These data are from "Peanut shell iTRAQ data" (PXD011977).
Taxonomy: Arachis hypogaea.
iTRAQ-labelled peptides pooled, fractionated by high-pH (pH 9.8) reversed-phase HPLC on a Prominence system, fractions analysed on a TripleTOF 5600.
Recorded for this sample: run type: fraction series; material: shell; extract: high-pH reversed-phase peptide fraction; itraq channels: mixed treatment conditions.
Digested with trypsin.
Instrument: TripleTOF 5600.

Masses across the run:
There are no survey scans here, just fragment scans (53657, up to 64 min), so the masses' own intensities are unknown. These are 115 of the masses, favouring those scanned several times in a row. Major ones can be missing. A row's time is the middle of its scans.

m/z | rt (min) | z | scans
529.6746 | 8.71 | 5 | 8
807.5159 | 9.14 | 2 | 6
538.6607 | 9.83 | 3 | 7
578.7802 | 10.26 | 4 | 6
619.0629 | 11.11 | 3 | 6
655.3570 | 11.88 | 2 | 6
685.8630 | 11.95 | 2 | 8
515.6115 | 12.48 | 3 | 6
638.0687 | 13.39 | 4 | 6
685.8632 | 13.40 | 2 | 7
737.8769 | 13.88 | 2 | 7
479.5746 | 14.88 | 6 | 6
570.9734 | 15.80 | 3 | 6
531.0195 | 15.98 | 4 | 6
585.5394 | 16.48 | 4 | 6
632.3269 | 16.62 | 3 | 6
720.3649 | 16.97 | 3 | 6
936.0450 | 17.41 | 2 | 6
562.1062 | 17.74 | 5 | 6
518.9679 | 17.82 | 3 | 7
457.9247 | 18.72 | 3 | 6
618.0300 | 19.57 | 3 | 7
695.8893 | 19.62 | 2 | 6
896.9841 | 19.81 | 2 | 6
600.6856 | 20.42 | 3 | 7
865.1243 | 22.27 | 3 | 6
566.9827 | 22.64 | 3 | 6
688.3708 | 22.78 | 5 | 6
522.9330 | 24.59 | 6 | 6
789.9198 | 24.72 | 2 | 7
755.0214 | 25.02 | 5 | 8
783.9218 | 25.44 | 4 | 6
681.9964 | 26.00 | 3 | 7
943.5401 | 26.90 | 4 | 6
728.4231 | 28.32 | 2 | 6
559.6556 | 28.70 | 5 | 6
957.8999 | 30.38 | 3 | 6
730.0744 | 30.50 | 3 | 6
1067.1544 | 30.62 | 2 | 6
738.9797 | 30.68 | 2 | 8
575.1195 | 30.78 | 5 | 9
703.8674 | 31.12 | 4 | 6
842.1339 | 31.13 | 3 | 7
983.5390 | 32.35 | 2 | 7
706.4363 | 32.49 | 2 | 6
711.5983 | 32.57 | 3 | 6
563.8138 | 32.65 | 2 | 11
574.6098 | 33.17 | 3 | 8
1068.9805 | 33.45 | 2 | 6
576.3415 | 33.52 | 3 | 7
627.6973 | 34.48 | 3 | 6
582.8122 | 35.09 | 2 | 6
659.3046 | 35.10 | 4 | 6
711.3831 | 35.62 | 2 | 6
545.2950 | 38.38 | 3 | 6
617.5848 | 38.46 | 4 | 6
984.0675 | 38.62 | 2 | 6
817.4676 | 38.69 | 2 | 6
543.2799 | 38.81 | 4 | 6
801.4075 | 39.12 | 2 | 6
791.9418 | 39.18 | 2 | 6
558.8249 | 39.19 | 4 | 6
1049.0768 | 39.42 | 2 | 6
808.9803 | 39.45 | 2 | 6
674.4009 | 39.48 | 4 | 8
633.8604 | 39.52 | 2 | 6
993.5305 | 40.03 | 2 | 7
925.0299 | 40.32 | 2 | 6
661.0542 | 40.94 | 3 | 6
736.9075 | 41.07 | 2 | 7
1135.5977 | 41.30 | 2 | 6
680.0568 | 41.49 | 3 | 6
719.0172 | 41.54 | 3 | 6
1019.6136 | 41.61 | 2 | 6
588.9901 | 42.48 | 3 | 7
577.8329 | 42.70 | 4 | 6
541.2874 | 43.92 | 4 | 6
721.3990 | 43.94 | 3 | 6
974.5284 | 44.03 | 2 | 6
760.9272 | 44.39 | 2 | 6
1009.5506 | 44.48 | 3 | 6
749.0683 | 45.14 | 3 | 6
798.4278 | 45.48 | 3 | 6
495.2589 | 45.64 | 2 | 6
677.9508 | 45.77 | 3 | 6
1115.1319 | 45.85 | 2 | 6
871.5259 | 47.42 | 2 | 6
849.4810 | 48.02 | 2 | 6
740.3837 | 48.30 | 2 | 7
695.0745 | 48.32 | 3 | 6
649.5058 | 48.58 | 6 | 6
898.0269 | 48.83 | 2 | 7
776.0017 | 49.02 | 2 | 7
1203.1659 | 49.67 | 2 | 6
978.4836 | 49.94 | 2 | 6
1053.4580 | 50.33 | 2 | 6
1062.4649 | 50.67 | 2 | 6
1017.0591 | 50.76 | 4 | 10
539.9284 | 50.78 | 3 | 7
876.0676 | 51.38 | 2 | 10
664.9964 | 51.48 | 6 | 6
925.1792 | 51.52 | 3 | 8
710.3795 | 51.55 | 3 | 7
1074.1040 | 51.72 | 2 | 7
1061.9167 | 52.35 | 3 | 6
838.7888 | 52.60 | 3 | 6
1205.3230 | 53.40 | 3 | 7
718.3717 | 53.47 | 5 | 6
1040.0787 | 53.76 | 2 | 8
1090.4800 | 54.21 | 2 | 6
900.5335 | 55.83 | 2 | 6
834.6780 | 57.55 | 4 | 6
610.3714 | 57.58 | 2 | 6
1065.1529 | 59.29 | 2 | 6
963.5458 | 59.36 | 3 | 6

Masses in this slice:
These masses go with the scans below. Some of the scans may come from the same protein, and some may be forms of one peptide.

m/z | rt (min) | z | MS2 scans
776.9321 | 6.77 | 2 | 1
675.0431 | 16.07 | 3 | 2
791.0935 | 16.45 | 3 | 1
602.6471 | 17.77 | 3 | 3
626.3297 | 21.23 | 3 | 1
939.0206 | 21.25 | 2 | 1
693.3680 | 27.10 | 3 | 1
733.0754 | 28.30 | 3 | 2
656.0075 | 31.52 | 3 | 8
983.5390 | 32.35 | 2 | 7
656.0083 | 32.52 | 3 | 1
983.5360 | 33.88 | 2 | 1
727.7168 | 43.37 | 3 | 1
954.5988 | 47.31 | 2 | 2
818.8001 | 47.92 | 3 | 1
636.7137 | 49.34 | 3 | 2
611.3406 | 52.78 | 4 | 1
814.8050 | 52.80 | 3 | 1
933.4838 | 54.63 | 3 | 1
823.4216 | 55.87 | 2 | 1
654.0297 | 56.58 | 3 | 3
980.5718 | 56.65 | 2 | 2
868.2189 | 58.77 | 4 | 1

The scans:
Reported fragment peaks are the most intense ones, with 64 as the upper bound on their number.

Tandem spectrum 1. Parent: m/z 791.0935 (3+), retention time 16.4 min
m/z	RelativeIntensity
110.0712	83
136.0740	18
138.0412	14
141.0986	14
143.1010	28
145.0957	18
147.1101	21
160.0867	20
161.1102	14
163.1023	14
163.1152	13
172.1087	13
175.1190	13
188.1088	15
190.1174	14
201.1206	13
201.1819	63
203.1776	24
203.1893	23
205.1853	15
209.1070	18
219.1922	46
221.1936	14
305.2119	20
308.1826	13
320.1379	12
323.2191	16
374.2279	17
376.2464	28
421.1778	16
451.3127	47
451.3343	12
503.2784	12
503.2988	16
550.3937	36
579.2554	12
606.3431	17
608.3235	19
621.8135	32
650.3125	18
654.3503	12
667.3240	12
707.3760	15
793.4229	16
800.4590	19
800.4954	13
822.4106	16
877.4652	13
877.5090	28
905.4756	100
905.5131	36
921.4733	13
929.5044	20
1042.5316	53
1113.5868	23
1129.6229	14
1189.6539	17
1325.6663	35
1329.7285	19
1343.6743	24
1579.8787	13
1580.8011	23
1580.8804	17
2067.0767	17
Marked peaks: y1 +K[+304.2054] 451.3127, y2 +V 550.3937, y4 +SY 800.4954, y7 +TVE 1129.6229, y9 +AE 1329.7285, y11 +IH 1579.8787, b1 +[+304.2054]-A 376.2464, b3 +TE 606.3431, b6 +EGI 905.4756, b7 +H 1042.5316, b8 +A 1113.5868, b9(2+) +E 621.8135, b10 +T 1343.6743, b10-18 1325.6663, immonium H 110.0712, immonium Y 136.0740, tag ion 305.2119, y11 iso1 1580.8804
Call: [+304.2054]-ATEEGIHAETVESYVK[+304.2054]
Reliability: almost certain
From: Exosome complex exonuclease RRP44 homolog A (Ahy_B10g100357, A0A444WWE1)

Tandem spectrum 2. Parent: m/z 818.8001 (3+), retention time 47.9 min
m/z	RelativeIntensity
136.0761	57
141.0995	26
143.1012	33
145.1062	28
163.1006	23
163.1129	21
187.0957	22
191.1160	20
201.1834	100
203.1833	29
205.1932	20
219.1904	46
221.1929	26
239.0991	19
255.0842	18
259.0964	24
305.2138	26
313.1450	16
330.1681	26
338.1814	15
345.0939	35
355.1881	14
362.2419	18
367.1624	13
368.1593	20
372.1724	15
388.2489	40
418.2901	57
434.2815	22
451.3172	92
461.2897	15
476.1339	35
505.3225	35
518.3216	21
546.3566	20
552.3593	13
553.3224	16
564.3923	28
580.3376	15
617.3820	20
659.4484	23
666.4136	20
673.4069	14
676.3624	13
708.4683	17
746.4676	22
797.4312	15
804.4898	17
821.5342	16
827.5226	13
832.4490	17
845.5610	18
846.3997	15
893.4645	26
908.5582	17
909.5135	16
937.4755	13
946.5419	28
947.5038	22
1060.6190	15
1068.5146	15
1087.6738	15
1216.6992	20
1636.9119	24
Marked peaks: y1 +K[+304.2054] 451.3172, y2 +L 564.3923, b1 +[+304.2054]-L 418.2901, b2 +Q 546.3566, b3 +L 659.4484, b4 +S 746.4676, b7 +VLE 1087.6738, b8 +E 1216.6992, y4-17 804.4898, b5-18 827.5226, tag ion 305.2138
Call: [+304.2054]-LQLSVLEEAMQSQELK[+304.2054]
Reliability: almost certain
From: WIT1/2 N-terminal helical bundle domain-containing protein (Ahy_A03g016214, A0A445E2K3)

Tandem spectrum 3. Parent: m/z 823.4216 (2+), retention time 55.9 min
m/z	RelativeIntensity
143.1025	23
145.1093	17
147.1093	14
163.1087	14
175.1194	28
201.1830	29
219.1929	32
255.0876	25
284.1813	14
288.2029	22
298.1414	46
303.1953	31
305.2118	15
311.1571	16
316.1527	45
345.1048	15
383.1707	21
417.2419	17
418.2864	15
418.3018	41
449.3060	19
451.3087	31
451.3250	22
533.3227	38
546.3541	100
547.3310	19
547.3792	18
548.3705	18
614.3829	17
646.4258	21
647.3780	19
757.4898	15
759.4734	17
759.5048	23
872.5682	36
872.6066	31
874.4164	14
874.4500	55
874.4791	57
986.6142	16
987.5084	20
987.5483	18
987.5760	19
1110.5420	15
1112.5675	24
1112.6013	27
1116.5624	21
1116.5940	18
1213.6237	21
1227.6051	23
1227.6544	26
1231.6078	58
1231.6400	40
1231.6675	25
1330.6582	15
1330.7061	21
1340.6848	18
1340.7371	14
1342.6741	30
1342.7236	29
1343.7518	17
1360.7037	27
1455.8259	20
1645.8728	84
Marked peaks: y1 +R 175.1194, y2 +L 288.2029, y3 +E 417.2419, y7 874.4500, y8 +L 987.5483, y9 +E 1116.5940, y10 +D 1231.6078, y11 +V 1330.7061, b3 +DSL 316.1527, y10-18 1213.6237, b3-18 298.1414
Call: DSLVDELSQELELR
Reliability: almost certain
From: WIT1/2 N-terminal helical bundle domain-containing protein (Ahy_A03g016214, A0A445E2K3)

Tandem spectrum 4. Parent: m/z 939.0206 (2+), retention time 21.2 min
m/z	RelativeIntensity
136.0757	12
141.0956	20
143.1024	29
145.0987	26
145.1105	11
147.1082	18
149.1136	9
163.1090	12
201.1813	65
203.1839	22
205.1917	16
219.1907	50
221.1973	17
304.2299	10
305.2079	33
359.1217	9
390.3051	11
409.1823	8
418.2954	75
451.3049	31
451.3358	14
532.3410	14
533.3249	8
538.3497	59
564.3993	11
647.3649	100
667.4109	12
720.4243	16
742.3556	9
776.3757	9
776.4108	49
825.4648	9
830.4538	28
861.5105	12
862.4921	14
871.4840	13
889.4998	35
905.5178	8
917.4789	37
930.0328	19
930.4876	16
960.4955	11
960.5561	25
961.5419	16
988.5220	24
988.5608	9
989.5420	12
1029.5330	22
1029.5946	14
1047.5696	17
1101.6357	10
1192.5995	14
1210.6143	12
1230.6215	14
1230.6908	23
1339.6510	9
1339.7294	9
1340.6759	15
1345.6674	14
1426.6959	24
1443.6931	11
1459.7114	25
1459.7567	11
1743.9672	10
Marked peaks: y2 +SK[+304.2054] 538.3497, y4 +YE 830.4538, y5 +S 917.4789, y6 +A 988.5220, y9 +DEI 1345.6674, y10 +N 1459.7114, b1 +[+304.2054]-L 418.2954, b2 +N 532.3410, b3 +D 647.3649, b4 +E 776.4108, b5 +I 889.4998, b7 +AS 1047.5696, b8 +Y 1210.6143, b9 +E 1339.6510, b10 +S 1426.6959, b5-18 871.4840, b7-18 1029.5330, b8-18 1192.5995, a1 390.3051, parent-17(2+) 930.4876, internal NDE 359.1217, immonium Y 136.0757
Call: [+304.2054]-LNDEIASYESK[+304.2054]
Reliability: almost certain
From: WIT1/2 N-terminal helical bundle domain-containing protein (Ahy_A03g016214, A0A445E2K3)

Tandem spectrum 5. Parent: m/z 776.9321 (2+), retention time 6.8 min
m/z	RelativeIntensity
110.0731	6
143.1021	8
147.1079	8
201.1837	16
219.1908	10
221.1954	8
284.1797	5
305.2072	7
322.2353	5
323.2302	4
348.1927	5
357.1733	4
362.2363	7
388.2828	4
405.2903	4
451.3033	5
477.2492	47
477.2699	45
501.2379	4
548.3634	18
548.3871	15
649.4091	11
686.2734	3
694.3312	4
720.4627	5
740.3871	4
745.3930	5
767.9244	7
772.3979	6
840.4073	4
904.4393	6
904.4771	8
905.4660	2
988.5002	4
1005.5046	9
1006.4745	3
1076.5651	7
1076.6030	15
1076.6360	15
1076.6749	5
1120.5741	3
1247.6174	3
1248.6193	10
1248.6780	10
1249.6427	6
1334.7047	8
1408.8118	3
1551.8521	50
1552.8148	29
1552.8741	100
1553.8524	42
Marked peaks: y2 +PK[+304.2054] 548.3634, y3 +T 649.4091, y4 +A 720.4627, y7 +PMQ 1076.6030, b1 +[+304.2054]-G 362.2363, b2 +D 477.2699, b6 904.4393, b7 +T 1005.5046, parent-18(2+) 767.9244
Call: [+304.2054]-GDPMQATPK[+304.2054]
Reliability: almost certain
From: Tyrosinase copper-binding domain-containing protein (Ahy_A03g011642, A0A445DRB1)

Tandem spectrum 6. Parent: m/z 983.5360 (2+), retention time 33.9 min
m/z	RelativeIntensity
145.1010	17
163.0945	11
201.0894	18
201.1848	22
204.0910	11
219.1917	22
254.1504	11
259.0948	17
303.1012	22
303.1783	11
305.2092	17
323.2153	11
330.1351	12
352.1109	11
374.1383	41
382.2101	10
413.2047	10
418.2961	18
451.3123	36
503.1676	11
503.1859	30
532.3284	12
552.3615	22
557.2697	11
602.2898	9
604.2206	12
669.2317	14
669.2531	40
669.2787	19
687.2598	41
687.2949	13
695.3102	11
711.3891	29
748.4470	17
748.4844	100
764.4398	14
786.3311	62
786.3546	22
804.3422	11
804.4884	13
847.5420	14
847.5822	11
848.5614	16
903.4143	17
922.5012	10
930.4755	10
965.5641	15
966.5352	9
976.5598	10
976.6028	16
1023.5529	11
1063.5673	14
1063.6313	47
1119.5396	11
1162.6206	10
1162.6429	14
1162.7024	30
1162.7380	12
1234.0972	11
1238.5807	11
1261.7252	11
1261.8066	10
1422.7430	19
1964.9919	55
Marked peaks: y1 +K[+304.2054] 451.3123, y2 +T 552.3615, y4 +PV 748.4844, y5 +V 847.5420, y6 +E 976.6028, y7 +S 1063.6313, y7(2+) 532.3284, y8 +V 1162.7024, b2 +[+42.0106]-ME 303.1012, b3 +A 374.1383, b4 +E 503.1859, b5 +T 604.2206, b7 +TV 804.3422, b8 +V 903.4143, b6-18 687.2598, b7-18 786.3311, internal SEVP 413.2047
Call: [+42.0106]-MEAETTVVSEVPVTK[+304.2054]
Reliability: almost certain
From: WIT1/2 N-terminal helical bundle domain-containing protein (Ahy_A03g016214, A0A445E2K3)

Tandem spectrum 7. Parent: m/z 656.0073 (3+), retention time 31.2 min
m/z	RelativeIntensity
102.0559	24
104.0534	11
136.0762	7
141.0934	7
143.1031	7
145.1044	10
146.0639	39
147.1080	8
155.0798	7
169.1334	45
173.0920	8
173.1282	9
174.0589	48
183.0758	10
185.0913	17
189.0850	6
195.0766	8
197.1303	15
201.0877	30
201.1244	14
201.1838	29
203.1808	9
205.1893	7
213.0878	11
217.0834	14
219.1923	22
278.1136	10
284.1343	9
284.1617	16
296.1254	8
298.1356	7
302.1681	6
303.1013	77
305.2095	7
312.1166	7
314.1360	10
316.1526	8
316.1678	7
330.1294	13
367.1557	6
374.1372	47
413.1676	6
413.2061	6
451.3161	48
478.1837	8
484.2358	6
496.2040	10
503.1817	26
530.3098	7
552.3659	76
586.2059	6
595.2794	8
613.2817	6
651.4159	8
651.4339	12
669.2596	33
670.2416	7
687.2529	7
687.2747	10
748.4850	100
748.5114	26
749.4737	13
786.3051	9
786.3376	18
Same neutral mass as scan 6, in a different charge state, but 3 min earlier. Recurring here: that scan's b2, b3, b4, y1, y2 and y4.
Marked peaks: y1 +K[+304.2054] 451.3161, y2 +T 552.3659, y3 +V 651.4339, y4 +P 748.4850, b1 +[+42.0106]-M 174.0589, b2 +E 303.1013, b3 +A 374.1372, b4 +E 503.1817, b6-18 687.2747, b7-18 786.3376, a1 146.0639, internal VP-28 169.1334, internal EA-28 173.0920, internal TV-28 173.1282, internal EA-18 183.0758, internal SE-28 189.0850, internal VP 197.1303, internal EA 201.0877, internal TV 201.1244, internal SE 217.0834, internal EAE-18 312.1166, internal VSE 316.1526, internal EAE 330.1294, internal SEVP 413.2061, immonium E 102.0559, immonium M 104.0534
Call: [+42.0106]-MEAETTVVSEVPVTK[+304.2054]
Reliability: almost certain
From: WIT1/2 N-terminal helical bundle domain-containing protein (Ahy_A03g016214, A0A445E2K3)

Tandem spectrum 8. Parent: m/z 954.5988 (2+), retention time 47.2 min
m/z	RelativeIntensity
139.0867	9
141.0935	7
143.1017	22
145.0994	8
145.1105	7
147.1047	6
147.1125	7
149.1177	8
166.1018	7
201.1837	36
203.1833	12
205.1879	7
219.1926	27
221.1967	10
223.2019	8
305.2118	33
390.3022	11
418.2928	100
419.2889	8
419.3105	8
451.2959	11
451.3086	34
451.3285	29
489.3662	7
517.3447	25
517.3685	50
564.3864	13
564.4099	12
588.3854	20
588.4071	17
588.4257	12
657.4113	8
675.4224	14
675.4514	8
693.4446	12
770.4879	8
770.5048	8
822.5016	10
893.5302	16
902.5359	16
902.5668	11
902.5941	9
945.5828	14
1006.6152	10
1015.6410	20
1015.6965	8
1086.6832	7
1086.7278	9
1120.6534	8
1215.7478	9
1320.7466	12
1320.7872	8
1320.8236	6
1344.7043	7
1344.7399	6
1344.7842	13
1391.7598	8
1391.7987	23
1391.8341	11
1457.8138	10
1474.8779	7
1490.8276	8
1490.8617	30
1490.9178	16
Marked peaks: y1 +K[+304.2054] 451.3285, y2 +L 564.4099, y3 +E 693.4446, y4 +E 822.5016, y5 +A 893.5302, y6 +L 1006.6152, y7 +N 1120.6534, y9 +SL 1320.7872, y10 +A 1391.7987, y11 +V 1490.8617, b1 +[+304.2054]-I 418.2928, b2 +V 517.3685, b3 +A 588.4071, b4 +S 675.4224, b6 +LN 902.5668, b7 +L 1015.6410, b8 +A 1086.6832, b9 +E 1215.7478, b10 +E 1344.7842, b4-18 657.4113, b5-18 770.5048, a1 390.3022, a2 489.3662, parent-18(2+) 945.5828, tag ion 305.2118
Call: [+304.2054]-IVASLNLAEELK[+304.2054]
Reliability: almost certain
From: Uncharacterized protein (Ahy_B06g086102, A0A444YWP8)

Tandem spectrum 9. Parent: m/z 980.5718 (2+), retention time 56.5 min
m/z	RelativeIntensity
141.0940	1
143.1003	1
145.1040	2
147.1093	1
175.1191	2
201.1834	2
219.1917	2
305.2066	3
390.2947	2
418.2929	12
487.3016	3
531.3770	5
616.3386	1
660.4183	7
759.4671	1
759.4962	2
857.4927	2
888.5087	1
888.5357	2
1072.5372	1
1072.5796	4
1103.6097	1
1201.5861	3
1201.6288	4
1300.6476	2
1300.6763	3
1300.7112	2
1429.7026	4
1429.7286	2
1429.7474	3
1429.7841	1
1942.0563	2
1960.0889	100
Marked peaks: y1 +R 175.1191, y4 +ALQ 487.3016, y5 +E 616.3386, y7 +LQ 857.4927, y9 +SQ 1072.5796, y10 +E 1201.6288, y11 +V 1300.6763, y12 +E 1429.7286, b1 +[+304.2054]-I 418.2929, b2 +L 531.3770, b3 +E 660.4183, b4 +V 759.4962, b5 +E 888.5357, b7 +SQ 1103.6097, a1 390.2947
Call: [+304.2054]-ILEVESQLQEALQR
Reliability: almost certain
From: WIT1/2 N-terminal helical bundle domain-containing protein (Ahy_A03g016214, A0A445E2K3)

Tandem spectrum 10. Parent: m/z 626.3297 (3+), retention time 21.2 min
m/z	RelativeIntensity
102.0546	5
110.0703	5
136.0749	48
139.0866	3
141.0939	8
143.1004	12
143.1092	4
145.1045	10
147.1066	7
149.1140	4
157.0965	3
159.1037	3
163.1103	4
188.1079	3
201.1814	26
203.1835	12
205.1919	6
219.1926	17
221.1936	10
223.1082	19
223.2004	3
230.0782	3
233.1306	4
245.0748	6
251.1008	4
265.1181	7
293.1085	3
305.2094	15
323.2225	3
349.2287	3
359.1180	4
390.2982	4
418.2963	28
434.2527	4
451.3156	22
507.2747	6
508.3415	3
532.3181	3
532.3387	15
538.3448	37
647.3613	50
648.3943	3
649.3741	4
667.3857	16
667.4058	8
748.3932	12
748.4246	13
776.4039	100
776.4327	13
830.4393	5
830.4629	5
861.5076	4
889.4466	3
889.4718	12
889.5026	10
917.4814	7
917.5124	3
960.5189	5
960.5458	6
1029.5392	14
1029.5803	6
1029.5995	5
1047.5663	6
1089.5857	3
Same neutral mass as scan 4, at another charge and at about the same time. The peaks in common include scan 4's b2, b3, b4, b5, b7, y2, y4 and y5.
Marked peaks: y1 +K[+304.2054] 451.3156, y2 +S 538.3448, y3 +E 667.3857, y4 +Y 830.4629, y5 +S 917.4814, b1 +[+304.2054]-L 418.2963, b2 +N 532.3387, b3 +D 647.3613, b4 +E 776.4039, b5 +I 889.5026, b6 +A 960.5189, b7 +S 1047.5663, y3-18 649.3741, b7-18 1029.5392, a1 390.2982, internal SY-28 223.1082, internal DE 245.0748, internal SY 251.1008, internal NDE 359.1180, immonium E 102.0546, immonium Y 136.0749, tag ion 305.2094
Call: [+304.2054]-LNDEIASYESK[+304.2054]
Reliability: almost certain
From: WIT1/2 N-terminal helical bundle domain-containing protein (Ahy_A03g016214, A0A445E2K3)

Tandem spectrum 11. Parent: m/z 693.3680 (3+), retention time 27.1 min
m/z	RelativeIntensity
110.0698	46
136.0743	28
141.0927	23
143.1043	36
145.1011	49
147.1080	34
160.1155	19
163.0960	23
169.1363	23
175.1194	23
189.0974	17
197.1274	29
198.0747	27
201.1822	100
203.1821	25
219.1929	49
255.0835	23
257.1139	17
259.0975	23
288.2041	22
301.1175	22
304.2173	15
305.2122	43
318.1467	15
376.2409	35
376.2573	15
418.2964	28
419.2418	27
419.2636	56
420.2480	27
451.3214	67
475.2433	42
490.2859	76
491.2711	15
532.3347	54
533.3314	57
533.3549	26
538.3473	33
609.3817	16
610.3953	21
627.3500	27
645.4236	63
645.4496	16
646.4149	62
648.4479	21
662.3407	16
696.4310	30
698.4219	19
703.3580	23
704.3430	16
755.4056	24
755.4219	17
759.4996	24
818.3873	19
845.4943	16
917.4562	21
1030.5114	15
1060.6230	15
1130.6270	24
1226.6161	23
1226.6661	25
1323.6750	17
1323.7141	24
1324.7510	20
Marked peaks: y1 +R 175.1194, y3 +WN 475.2433, y5 +LD 703.3580, y6 +D 818.3873, y7 +V 917.4562, y8 +L 1030.5114, y10 +PV 1226.6661, y11 +P 1323.7141, b2 +[+304.2054]-AN 490.2859, b3 +H 627.3500, b4 +Q 755.4056, immonium H 110.0698, tag ion 305.2122
Call: [+304.2054]-ANHQPPVLVDLDWNR
Reliability: almost certain
From: Tyrosinase copper-binding domain-containing protein (Ahy_A03g011642, A0A445DRB1)

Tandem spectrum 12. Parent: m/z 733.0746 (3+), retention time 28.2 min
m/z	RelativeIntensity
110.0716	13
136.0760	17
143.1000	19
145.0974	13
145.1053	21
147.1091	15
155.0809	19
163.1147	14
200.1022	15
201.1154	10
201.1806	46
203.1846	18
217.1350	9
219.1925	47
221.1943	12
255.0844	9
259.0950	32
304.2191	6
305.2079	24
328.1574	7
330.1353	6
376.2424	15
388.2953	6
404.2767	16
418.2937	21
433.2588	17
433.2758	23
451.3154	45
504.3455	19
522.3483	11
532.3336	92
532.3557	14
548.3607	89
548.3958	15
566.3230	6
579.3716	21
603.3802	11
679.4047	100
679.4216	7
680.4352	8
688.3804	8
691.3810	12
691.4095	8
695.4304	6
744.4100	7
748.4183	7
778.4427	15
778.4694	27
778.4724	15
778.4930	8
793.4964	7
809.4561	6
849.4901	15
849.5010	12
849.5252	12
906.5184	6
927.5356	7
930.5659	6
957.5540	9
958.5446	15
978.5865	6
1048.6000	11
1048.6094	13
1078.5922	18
Marked peaks: y1 +K[+304.2054] 451.3154, y2 +P 548.3607, y3 +F 695.4304, y6 +GGP 906.5184, y8 +GN[+0.9840] 1078.5922, b1 +[+304.2054]-A 376.2424, b2 +G 433.2758, b3 +V 532.3336, b4 +F 679.4047, b5 +V 778.4724, b6 +A 849.5252, b8 +QA 1048.6094, a3 504.3455, internal AAG 200.1022, internal QAAG 328.1574
Call: [+304.2054]-AGVFVAQAAGN[+0.9840]GGPFPK[+304.2054]
Reliability: highly likely
Other candidates: [+304.2054]-AGVFVAQAAGNGGPFPK[+304.2054] isolated at M+1 (less likely)
From: Subtilisin-like protease (Ahy_A04g020354, A0A445DHJ8)

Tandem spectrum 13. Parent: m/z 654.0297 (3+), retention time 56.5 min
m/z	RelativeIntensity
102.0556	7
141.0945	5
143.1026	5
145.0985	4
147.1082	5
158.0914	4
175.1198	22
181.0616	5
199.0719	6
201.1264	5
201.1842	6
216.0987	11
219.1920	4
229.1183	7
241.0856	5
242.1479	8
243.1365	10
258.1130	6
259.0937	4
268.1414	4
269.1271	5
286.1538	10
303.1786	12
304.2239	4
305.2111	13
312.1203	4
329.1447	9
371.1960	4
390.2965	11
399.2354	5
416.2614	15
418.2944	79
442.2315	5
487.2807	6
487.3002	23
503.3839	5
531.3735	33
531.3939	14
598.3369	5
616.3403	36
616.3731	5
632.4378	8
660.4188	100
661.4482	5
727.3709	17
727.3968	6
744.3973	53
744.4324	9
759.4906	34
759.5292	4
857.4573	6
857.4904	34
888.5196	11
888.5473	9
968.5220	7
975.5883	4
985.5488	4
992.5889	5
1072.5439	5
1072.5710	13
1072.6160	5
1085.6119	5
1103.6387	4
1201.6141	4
Same neutral mass as scan 9, in a different charge state and at about the same time. Shared peaks include scan 9's b4, b5, y1, y4, y5, y7, y9 and y10.
Marked peaks: y1 +R 175.1198, y2 +Q 303.1786, y3 +L 416.2614, y4 +A 487.3002, y5 +E 616.3403, y6 +Q 744.3973, y7 +L 857.4904, y8 +Q 985.5488, y9 +S 1072.5710, y10 +E 1201.6141, b1 +[+304.2054]-I 418.2944, b2 +L 531.3735, b3 +E 660.4188, b4 +V 759.4906, b5 +E 888.5473, b7 +SQ 1103.6387, y1-17 158.0914, y2-17 286.1538, y3-17 399.2354, y5-18 598.3369, y6-17 727.3709, y8-17 968.5220, b7-18 1085.6119, a1 390.2965, a2 503.3839, a3 632.4378, internal SQ 216.0987, internal EV 229.1183, internal QL 242.1479, internal QEA 329.1447, internal LQEA 442.2315, immonium E 102.0556, tag ion 305.2111
Call: [+304.2054]-ILEVESQLQEALQR
Reliability: almost certain
From: WIT1/2 N-terminal helical bundle domain-containing protein (Ahy_A03g016214, A0A445E2K3)

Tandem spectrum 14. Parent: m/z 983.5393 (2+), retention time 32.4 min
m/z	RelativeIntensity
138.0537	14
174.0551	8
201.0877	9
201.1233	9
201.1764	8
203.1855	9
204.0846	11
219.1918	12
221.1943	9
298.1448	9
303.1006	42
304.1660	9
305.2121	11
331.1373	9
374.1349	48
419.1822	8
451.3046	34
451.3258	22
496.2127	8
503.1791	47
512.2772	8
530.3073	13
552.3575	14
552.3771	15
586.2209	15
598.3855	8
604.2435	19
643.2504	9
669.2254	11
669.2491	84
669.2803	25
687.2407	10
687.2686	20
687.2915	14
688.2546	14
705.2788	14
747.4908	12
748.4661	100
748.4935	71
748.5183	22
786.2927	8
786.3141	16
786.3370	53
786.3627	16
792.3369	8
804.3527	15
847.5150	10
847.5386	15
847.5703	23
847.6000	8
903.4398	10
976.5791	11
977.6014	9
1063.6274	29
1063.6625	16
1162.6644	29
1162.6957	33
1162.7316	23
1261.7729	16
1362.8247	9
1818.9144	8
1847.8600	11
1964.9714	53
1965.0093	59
Same precursor as scan 6, but 2 min earlier. The peaks in common include scan 6's b2, b3, b4, b7, y2, y4, y7 and y8.
Marked peaks: y1 +K[+304.2054] 451.3258, y2 +T 552.3575, y4 +PV 748.4935, y5 +V 847.5703, y6 +E 976.5791, y7 +S 1063.6274, y8 +V 1162.6957, y9 +V 1261.7729, y10 +T 1362.8247, b1 +[+42.0106]-M 174.0551, b2 +E 303.1006, b3 +A 374.1349, b4 +E 503.1791, b6 +TT 705.2788, b7 +V 804.3527, b5-18 586.2209, b6-18 687.2686, b7-18 786.3370, tag ion 305.2121
Call: [+42.0106]-MEAETTVVSEVPVTK[+304.2054]
Reliability: almost certain
From: WIT1/2 N-terminal helical bundle domain-containing protein (Ahy_A03g016214, A0A445E2K3)

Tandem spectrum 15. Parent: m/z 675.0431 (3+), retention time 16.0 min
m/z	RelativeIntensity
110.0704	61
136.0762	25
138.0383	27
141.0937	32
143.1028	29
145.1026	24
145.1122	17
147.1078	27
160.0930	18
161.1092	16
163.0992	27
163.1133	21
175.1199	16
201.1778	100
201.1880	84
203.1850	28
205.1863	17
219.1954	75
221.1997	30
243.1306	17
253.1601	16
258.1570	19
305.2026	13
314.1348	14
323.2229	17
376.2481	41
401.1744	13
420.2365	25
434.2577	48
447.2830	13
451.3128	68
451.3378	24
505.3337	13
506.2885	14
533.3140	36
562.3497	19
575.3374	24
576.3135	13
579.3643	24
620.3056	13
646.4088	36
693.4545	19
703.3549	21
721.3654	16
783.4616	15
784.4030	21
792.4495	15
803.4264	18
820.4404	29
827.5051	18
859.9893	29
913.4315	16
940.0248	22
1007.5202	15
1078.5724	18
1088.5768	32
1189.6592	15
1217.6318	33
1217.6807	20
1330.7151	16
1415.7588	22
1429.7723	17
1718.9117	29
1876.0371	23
Marked peaks: y1 +K[+304.2054] 451.3128, b1 +[+304.2054]-A 376.2481, b2 +A 447.2830, b3 +Q 575.3374, b7 1088.5768, b8 +E 1217.6318, b9 +I 1330.7151, y2-18 562.3497, b5-17 827.5051
Call: [+304.2054]-AAQLREDEILEK[+304.2054]
Reliability: highly likely
From: WIT1/2 N-terminal helical bundle domain-containing protein (Ahy_A03g016214, A0A445E2K3)

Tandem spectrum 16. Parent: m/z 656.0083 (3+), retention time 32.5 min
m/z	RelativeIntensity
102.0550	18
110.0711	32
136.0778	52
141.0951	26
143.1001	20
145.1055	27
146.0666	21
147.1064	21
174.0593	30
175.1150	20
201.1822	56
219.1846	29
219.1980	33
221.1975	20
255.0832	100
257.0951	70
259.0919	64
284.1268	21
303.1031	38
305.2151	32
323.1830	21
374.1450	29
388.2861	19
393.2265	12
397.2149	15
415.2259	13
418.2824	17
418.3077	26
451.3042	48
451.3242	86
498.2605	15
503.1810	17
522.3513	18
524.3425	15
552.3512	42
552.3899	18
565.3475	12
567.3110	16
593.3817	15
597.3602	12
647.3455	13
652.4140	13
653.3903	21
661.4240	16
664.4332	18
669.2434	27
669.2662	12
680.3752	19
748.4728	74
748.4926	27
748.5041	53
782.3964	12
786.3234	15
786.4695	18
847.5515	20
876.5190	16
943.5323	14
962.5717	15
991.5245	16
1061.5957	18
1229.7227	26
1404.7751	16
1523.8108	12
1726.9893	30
Same precursor as scan 7. Recurring here: that scan's b1, b2, b3, b4, y1 and y4.
Marked peaks: y1 +K[+304.2054] 451.3242, y4 +PVT 748.4926, y5 +V 847.5515, b1 +[+42.0106]-M 174.0593, b2 +E 303.1031, b3 +A 374.1450, b4 +E 503.1810, b7-18 786.3234, a1 146.0666, immonium E 102.0550, tag ion 305.2151
Call: [+42.0106]-MEAETTVVSEVPVTK[+304.2054]
Reliability: almost certain
From: WIT1/2 N-terminal helical bundle domain-containing protein (Ahy_A03g016214, A0A445E2K3)

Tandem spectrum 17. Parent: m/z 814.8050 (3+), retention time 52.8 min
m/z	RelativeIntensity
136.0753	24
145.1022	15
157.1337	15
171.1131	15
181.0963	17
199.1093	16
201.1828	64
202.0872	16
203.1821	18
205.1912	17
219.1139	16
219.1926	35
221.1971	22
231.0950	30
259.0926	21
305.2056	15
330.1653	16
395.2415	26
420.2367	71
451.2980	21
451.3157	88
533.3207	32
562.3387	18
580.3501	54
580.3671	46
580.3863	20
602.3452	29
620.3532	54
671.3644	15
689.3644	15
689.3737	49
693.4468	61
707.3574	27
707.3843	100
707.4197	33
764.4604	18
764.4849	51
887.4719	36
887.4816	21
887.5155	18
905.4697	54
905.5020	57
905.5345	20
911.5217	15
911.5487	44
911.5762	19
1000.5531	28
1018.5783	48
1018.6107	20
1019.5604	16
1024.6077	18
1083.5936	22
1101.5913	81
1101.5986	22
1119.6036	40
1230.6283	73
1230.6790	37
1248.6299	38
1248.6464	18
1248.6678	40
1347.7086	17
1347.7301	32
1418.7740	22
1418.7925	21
Marked peaks: y1 +K[+304.2054] 451.3157, y2 +E 580.3671, y3 +I 693.4468, y4 +A 764.4849, y5 +F 911.5487, b1 +[+304.2054]-D 420.2367, b2 +L 533.3207, b3 +S 620.3532, b4 +S 707.3843, b6 +PT 905.5020, b7 +L 1018.5783, b8 +T 1119.6036, b9 +E 1248.6678, b10 +V 1347.7301, b11 +A 1418.7740, b3-18 602.3452, b4-18 689.3737, b6-18 887.4816, b7-18 1000.5531, b8-18 1101.5986, b9-18 1230.6283, internal VA 171.1131, internal PT-18 181.0963, internal PT 199.1093, internal FA 219.1139, internal TEV 330.1653
Call: [+304.2054]-DLSSPTLTEVAIFAIEK[+304.2054]
Reliability: almost certain
From: Cystatin domain-containing protein (Ahy_B01g051627, A0A445AMF4)

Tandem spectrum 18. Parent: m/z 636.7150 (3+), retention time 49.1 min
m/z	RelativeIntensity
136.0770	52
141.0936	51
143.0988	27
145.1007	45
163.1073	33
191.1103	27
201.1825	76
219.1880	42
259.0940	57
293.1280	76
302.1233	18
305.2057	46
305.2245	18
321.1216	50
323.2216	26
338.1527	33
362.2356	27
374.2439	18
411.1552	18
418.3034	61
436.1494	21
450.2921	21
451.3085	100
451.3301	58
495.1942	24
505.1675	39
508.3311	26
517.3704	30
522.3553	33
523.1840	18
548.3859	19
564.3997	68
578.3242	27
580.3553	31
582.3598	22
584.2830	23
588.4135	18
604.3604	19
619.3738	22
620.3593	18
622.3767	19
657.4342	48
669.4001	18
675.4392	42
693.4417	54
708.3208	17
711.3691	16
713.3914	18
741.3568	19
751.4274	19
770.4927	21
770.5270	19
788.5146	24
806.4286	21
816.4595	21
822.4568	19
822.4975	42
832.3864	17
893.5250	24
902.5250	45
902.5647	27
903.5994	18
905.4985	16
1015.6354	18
Same neutral mass as scan 8, in a different charge state, but 2 min later. The peaks in common include that scan's b2, b3, b6, b7, y2, y3, y4 and y5.
Marked peaks: y2 +LK[+304.2054] 564.3997, y3 +E 693.4417, y4 +E 822.4975, y5 +A 893.5250, b1 +[+304.2054]-I 418.3034, b2 +V 517.3704, b3 +A 588.4135, b4 +S 675.4392, b5 +L 788.5146, b6 +N 902.5647, b7 +L 1015.6354, b4-18 657.4342, b5-18 770.4927
Call: [+304.2054]-IVASLNLAEELK[+304.2054]
Reliability: almost certain
From: Uncharacterized protein (Ahy_B06g086102, A0A444YWP8)

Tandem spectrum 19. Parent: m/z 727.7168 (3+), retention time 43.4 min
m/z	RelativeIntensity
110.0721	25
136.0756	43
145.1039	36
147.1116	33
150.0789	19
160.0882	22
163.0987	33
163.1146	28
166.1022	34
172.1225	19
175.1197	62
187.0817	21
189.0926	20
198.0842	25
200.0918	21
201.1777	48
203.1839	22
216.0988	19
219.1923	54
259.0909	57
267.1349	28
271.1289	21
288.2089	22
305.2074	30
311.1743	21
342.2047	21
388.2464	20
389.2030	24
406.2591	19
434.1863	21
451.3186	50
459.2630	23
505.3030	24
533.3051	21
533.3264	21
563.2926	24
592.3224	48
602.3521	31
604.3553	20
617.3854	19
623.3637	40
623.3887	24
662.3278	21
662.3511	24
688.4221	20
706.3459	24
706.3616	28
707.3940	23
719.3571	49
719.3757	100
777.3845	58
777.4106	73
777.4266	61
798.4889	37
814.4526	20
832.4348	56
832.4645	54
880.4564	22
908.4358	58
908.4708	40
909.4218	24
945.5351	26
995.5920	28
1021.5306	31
Marked peaks: y1 +R 175.1197, y5 533.3051, y6 +E 662.3511, y7 +G 719.3757, y8 +I 832.4645, y9 +L 945.5351, b1 +[+304.2054]-T 406.2591, b3 +GE 592.3224, b4 +N 706.3616, b5 +A 777.4106, b6 +M 908.4358, b7 +I 1021.5306, y8-18 814.4526, a6 880.4564
Call: [+304.2054]-TGENAMINTLIGESSAIR
Reliability: almost certain
From: Cupin type-1 domain-containing protein (Ahy_A06g027763, A0A445CPP8)

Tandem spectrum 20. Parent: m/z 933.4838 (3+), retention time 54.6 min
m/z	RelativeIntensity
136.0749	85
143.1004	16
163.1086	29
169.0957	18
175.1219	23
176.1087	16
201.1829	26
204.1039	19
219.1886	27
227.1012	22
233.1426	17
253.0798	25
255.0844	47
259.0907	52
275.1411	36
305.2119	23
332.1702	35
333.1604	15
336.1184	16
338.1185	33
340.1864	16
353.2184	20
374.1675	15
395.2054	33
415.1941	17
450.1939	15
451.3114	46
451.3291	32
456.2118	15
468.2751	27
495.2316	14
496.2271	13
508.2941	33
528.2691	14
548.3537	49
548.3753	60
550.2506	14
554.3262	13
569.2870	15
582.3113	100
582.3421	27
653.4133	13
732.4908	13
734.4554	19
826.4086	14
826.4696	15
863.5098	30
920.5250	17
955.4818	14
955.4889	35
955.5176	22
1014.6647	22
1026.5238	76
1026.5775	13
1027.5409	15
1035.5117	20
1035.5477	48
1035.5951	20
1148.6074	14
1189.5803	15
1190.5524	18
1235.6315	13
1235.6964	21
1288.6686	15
Marked peaks: y1 +R 175.1219, y3 +YG 395.2054, y4 +I 508.2941, y6 +II 734.4554, y7 +E 863.5098, y9 +GD 1035.5477, b1 +[+304.2054]-Y 468.2751, b2 +N 582.3113, b5 +PFE 955.4818, b6 +A 1026.5238, b7 +Y 1189.5803, b8 +V 1288.6686, a2 554.3262, immonium Y 136.0749, tag ion 305.2119
Call: [+304.2054]-YNPFEAYVGSESIGDEIIIYGR isolated at M+2
Reliability: almost certain
From: Exosome complex exonuclease RRP44 homolog A (Ahy_B10g100357, A0A444WWE1)

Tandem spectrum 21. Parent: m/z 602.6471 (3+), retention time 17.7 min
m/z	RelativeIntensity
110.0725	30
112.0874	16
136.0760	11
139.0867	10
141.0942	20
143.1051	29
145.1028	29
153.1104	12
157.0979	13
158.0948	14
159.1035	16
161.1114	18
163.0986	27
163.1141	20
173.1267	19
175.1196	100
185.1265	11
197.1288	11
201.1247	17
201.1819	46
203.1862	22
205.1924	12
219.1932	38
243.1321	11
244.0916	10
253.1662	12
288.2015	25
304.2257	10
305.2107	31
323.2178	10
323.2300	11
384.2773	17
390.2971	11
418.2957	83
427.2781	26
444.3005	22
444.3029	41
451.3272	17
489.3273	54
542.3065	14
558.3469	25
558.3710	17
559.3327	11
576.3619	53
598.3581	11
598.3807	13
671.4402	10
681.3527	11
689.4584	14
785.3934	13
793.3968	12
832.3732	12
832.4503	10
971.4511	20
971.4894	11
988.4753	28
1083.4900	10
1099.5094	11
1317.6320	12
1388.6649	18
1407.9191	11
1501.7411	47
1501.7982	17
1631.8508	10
Marked peaks: y1 +R 175.1196, y3 +LR 444.3029, y4 +D 559.3327, y8 988.4753, y11 +SLE 1317.6320, y12 +A 1388.6649, b1 +[+304.2054]-L 418.2957, b2 +A 489.3273, b3 +S 576.3619, b4 +L 689.4584, b12 1631.8508, y1-17 158.0948, y3-17 427.2781, y4-17 542.3065, y6-17 785.3934, y8-17 971.4511, y9-18 1099.5094, b3-18 558.3469, b4-18 671.4402, a1 390.2971, internal SL-28 173.1267, internal SL 201.1247, internal LE 243.1321, internal EN 244.0916, immonium R-17 112.0874, tag ion 305.2107
Call: [+304.2054]-LASLEGENEDLRR
Reliability: almost certain
From: WIT1/2 N-terminal helical bundle domain-containing protein (Ahy_A03g016214, A0A445E2K3)

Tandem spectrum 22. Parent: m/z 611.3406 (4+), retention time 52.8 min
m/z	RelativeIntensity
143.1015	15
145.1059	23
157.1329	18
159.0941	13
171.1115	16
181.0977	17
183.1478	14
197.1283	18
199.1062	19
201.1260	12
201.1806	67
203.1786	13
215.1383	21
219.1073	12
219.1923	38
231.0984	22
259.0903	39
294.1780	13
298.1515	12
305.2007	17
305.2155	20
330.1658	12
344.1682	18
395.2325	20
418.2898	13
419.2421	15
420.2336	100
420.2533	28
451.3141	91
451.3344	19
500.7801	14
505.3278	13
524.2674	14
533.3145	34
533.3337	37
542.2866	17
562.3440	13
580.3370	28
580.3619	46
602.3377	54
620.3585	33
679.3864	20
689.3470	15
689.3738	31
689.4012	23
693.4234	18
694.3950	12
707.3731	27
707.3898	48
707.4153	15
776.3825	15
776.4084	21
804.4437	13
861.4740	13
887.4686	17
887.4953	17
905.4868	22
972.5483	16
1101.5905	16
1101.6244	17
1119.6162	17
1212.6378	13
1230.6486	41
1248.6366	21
Same neutral mass as scan 17, at another charge and at about the same time. Recurring here: that scan's b1, b2, b3, b4, b6, b8, y1 and y2.
Marked peaks: y1 +K[+304.2054] 451.3141, y2 +E 580.3619, b1 +[+304.2054]-D 420.2336, b2 +L 533.3145, b3 +S 620.3585, b4 +S 707.3898, b5 +P 804.4437, b6 +T 905.4868, b8 +LT 1119.6162, y2-18 562.3440, b3-18 602.3377, b4-18 689.3738, b6-18 887.4686, b8-18 1101.6244, b9-18 1230.6486, a2 505.3278, internal TEV 330.1658
Call: [+304.2054]-DLSSPTLTEVAIFAIEK[+304.2054]
Reliability: almost certain
From: Cystatin domain-containing protein (Ahy_B01g051627, A0A445AMF4)

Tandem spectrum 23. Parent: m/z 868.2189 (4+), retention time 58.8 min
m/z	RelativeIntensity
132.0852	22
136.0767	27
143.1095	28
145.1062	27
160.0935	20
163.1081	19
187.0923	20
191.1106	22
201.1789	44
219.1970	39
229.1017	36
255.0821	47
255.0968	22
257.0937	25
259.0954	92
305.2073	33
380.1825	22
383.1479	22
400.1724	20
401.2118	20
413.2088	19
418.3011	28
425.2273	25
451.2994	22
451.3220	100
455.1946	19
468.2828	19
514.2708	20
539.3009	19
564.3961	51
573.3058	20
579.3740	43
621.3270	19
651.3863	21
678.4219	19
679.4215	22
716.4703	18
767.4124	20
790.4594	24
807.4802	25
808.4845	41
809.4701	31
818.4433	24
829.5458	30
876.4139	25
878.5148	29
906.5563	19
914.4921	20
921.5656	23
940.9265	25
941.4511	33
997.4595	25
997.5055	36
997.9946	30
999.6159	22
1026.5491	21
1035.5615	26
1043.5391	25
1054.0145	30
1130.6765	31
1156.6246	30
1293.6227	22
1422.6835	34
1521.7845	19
Marked peaks: y1 +K[+304.2054] 451.3220, y2 +L 564.3961, y3 +D 679.4215, y4 +E 808.4845, y5 +L 921.5656, b1 +[+304.2054]-Y 468.2828, b4 +APM 767.4124, b5 +F 914.4921, b6 +E 1043.5391, b7 +I 1156.6246, b9 +HE 1422.6835, b10 +V 1521.7845, b12(2+) +DD 876.4139, b13(2+) +E 940.9265, b14(2+) +L 997.5055, b15(2+) +L 1054.0145, y4-18 790.4594, immonium Y 136.0767
Call: [+304.2054]-YAPMFEIHEVDDELLPMLTLEDLK[+304.2054]
Reliability: almost certain
From: SAM domain-containing protein (Ahy_Scaffold8g108534, A0A444WNF1)

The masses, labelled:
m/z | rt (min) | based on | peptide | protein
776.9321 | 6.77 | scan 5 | [+304.2054]-GDPMQATPK[+304.2054] | Tyrosinase copper-binding domain-containing protein (A0A445DRB1)
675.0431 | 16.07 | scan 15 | [+304.2054]-AAQLREDEILEK[+304.2054] | WIT1/2 N-terminal helical bundle domain-containing protein (A0A445E2K3)
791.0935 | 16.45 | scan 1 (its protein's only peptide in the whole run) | [+304.2054]-ATEEGIHAETVESYVK[+304.2054] | Exosome complex exonuclease RRP44 homolog A (A0A444WWE1) (rests on one peptide)
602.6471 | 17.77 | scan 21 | [+304.2054]-LASLEGENEDLRR | WIT1/2 N-terminal helical bundle domain-containing protein (A0A445E2K3)
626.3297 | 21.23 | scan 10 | [+304.2054]-LNDEIASYESK[+304.2054] | WIT1/2 N-terminal helical bundle domain-containing protein (A0A445E2K3)
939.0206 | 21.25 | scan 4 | [+304.2054]-LNDEIASYESK[+304.2054] | WIT1/2 N-terminal helical bundle domain-containing protein (A0A445E2K3)
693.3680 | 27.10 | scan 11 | [+304.2054]-ANHQPPVLVDLDWNR | Tyrosinase copper-binding domain-containing protein (A0A445DRB1)
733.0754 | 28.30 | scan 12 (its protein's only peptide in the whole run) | [+304.2054]-AGVFVAQAAGN[+0.9840]GGPFPK[+304.2054] | Subtilisin-like protease (A0A445DHJ8) (rests on one peptide)
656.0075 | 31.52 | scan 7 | [+42.0106]-MEAETTVVSEVPVTK[+304.2054] | WIT1/2 N-terminal helical bundle domain-containing protein (A0A445E2K3)
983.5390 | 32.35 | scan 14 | [+42.0106]-MEAETTVVSEVPVTK[+304.2054] | WIT1/2 N-terminal helical bundle domain-containing protein (A0A445E2K3)
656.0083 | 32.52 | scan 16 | [+42.0106]-MEAETTVVSEVPVTK[+304.2054] | WIT1/2 N-terminal helical bundle domain-containing protein (A0A445E2K3)
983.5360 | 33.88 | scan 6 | [+42.0106]-MEAETTVVSEVPVTK[+304.2054] | WIT1/2 N-terminal helical bundle domain-containing protein (A0A445E2K3)
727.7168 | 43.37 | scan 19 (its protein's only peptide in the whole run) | [+304.2054]-TGENAMINTLIGESSAIR | Cupin type-1 domain-containing protein (A0A445CPP8) (rests on one peptide)
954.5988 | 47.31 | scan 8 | [+304.2054]-IVASLNLAEELK[+304.2054] | Uncharacterized protein (A0A444YWP8)
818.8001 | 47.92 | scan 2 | [+304.2054]-LQLSVLEEAMQSQELK[+304.2054] | WIT1/2 N-terminal helical bundle domain-containing protein (A0A445E2K3)
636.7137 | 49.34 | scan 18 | [+304.2054]-IVASLNLAEELK[+304.2054] | Uncharacterized protein (A0A444YWP8)
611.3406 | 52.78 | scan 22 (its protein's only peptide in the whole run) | [+304.2054]-DLSSPTLTEVAIFAIEK[+304.2054] | Cystatin domain-containing protein (A0A445AMF4) (rests on one peptide)
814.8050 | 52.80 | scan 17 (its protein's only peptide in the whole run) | [+304.2054]-DLSSPTLTEVAIFAIEK[+304.2054] | Cystatin domain-containing protein (A0A445AMF4) (rests on one peptide)
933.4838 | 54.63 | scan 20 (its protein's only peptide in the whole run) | [+304.2054]-YNPFEAYVGSESIGDEIIIYGR isolated at M+2 | Exosome complex exonuclease RRP44 homolog A (A0A444WWE1) (rests on one peptide)
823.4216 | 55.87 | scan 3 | DSLVDELSQELELR | WIT1/2 N-terminal helical bundle domain-containing protein (A0A445E2K3)
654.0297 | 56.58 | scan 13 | [+304.2054]-ILEVESQLQEALQR | WIT1/2 N-terminal helical bundle domain-containing protein (A0A445E2K3)
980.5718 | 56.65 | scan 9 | [+304.2054]-ILEVESQLQEALQR | WIT1/2 N-terminal helical bundle domain-containing protein (A0A445E2K3)
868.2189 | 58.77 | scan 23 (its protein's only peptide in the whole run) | [+304.2054]-YAPMFEIHEVDDELLPMLTLEDLK[+304.2054] | SAM domain-containing protein (A0A444WNF1) (rests on one peptide)

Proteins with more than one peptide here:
- Scans 1 and 20: 2 peptides of Exosome complex exonuclease RRP44 homolog A (Ahy_B10g100357, A0A444WWE1). These scans cover residues 167-182 and 246-267 of its 958 residues.
- Scans 2, 3, 4, 6, 7, 9, 10, 13, 14, 15, 16 and 21: 7 peptides of WIT1/2 N-terminal helical bundle domain-containing protein (Ahy_A03g016214, A0A445E2K3). These scans cover residues 1-15, 150-165, 302-315, 748-759, 848-860, 939-952 and 1033-1043 of its 1357 residues.
- Scans 5 and 11: 2 peptides of Tyrosinase copper-binding domain-containing protein (Ahy_A03g011642, A0A445DRB1). These scans cover residues 255-269 and 497-505 of its 577 residues.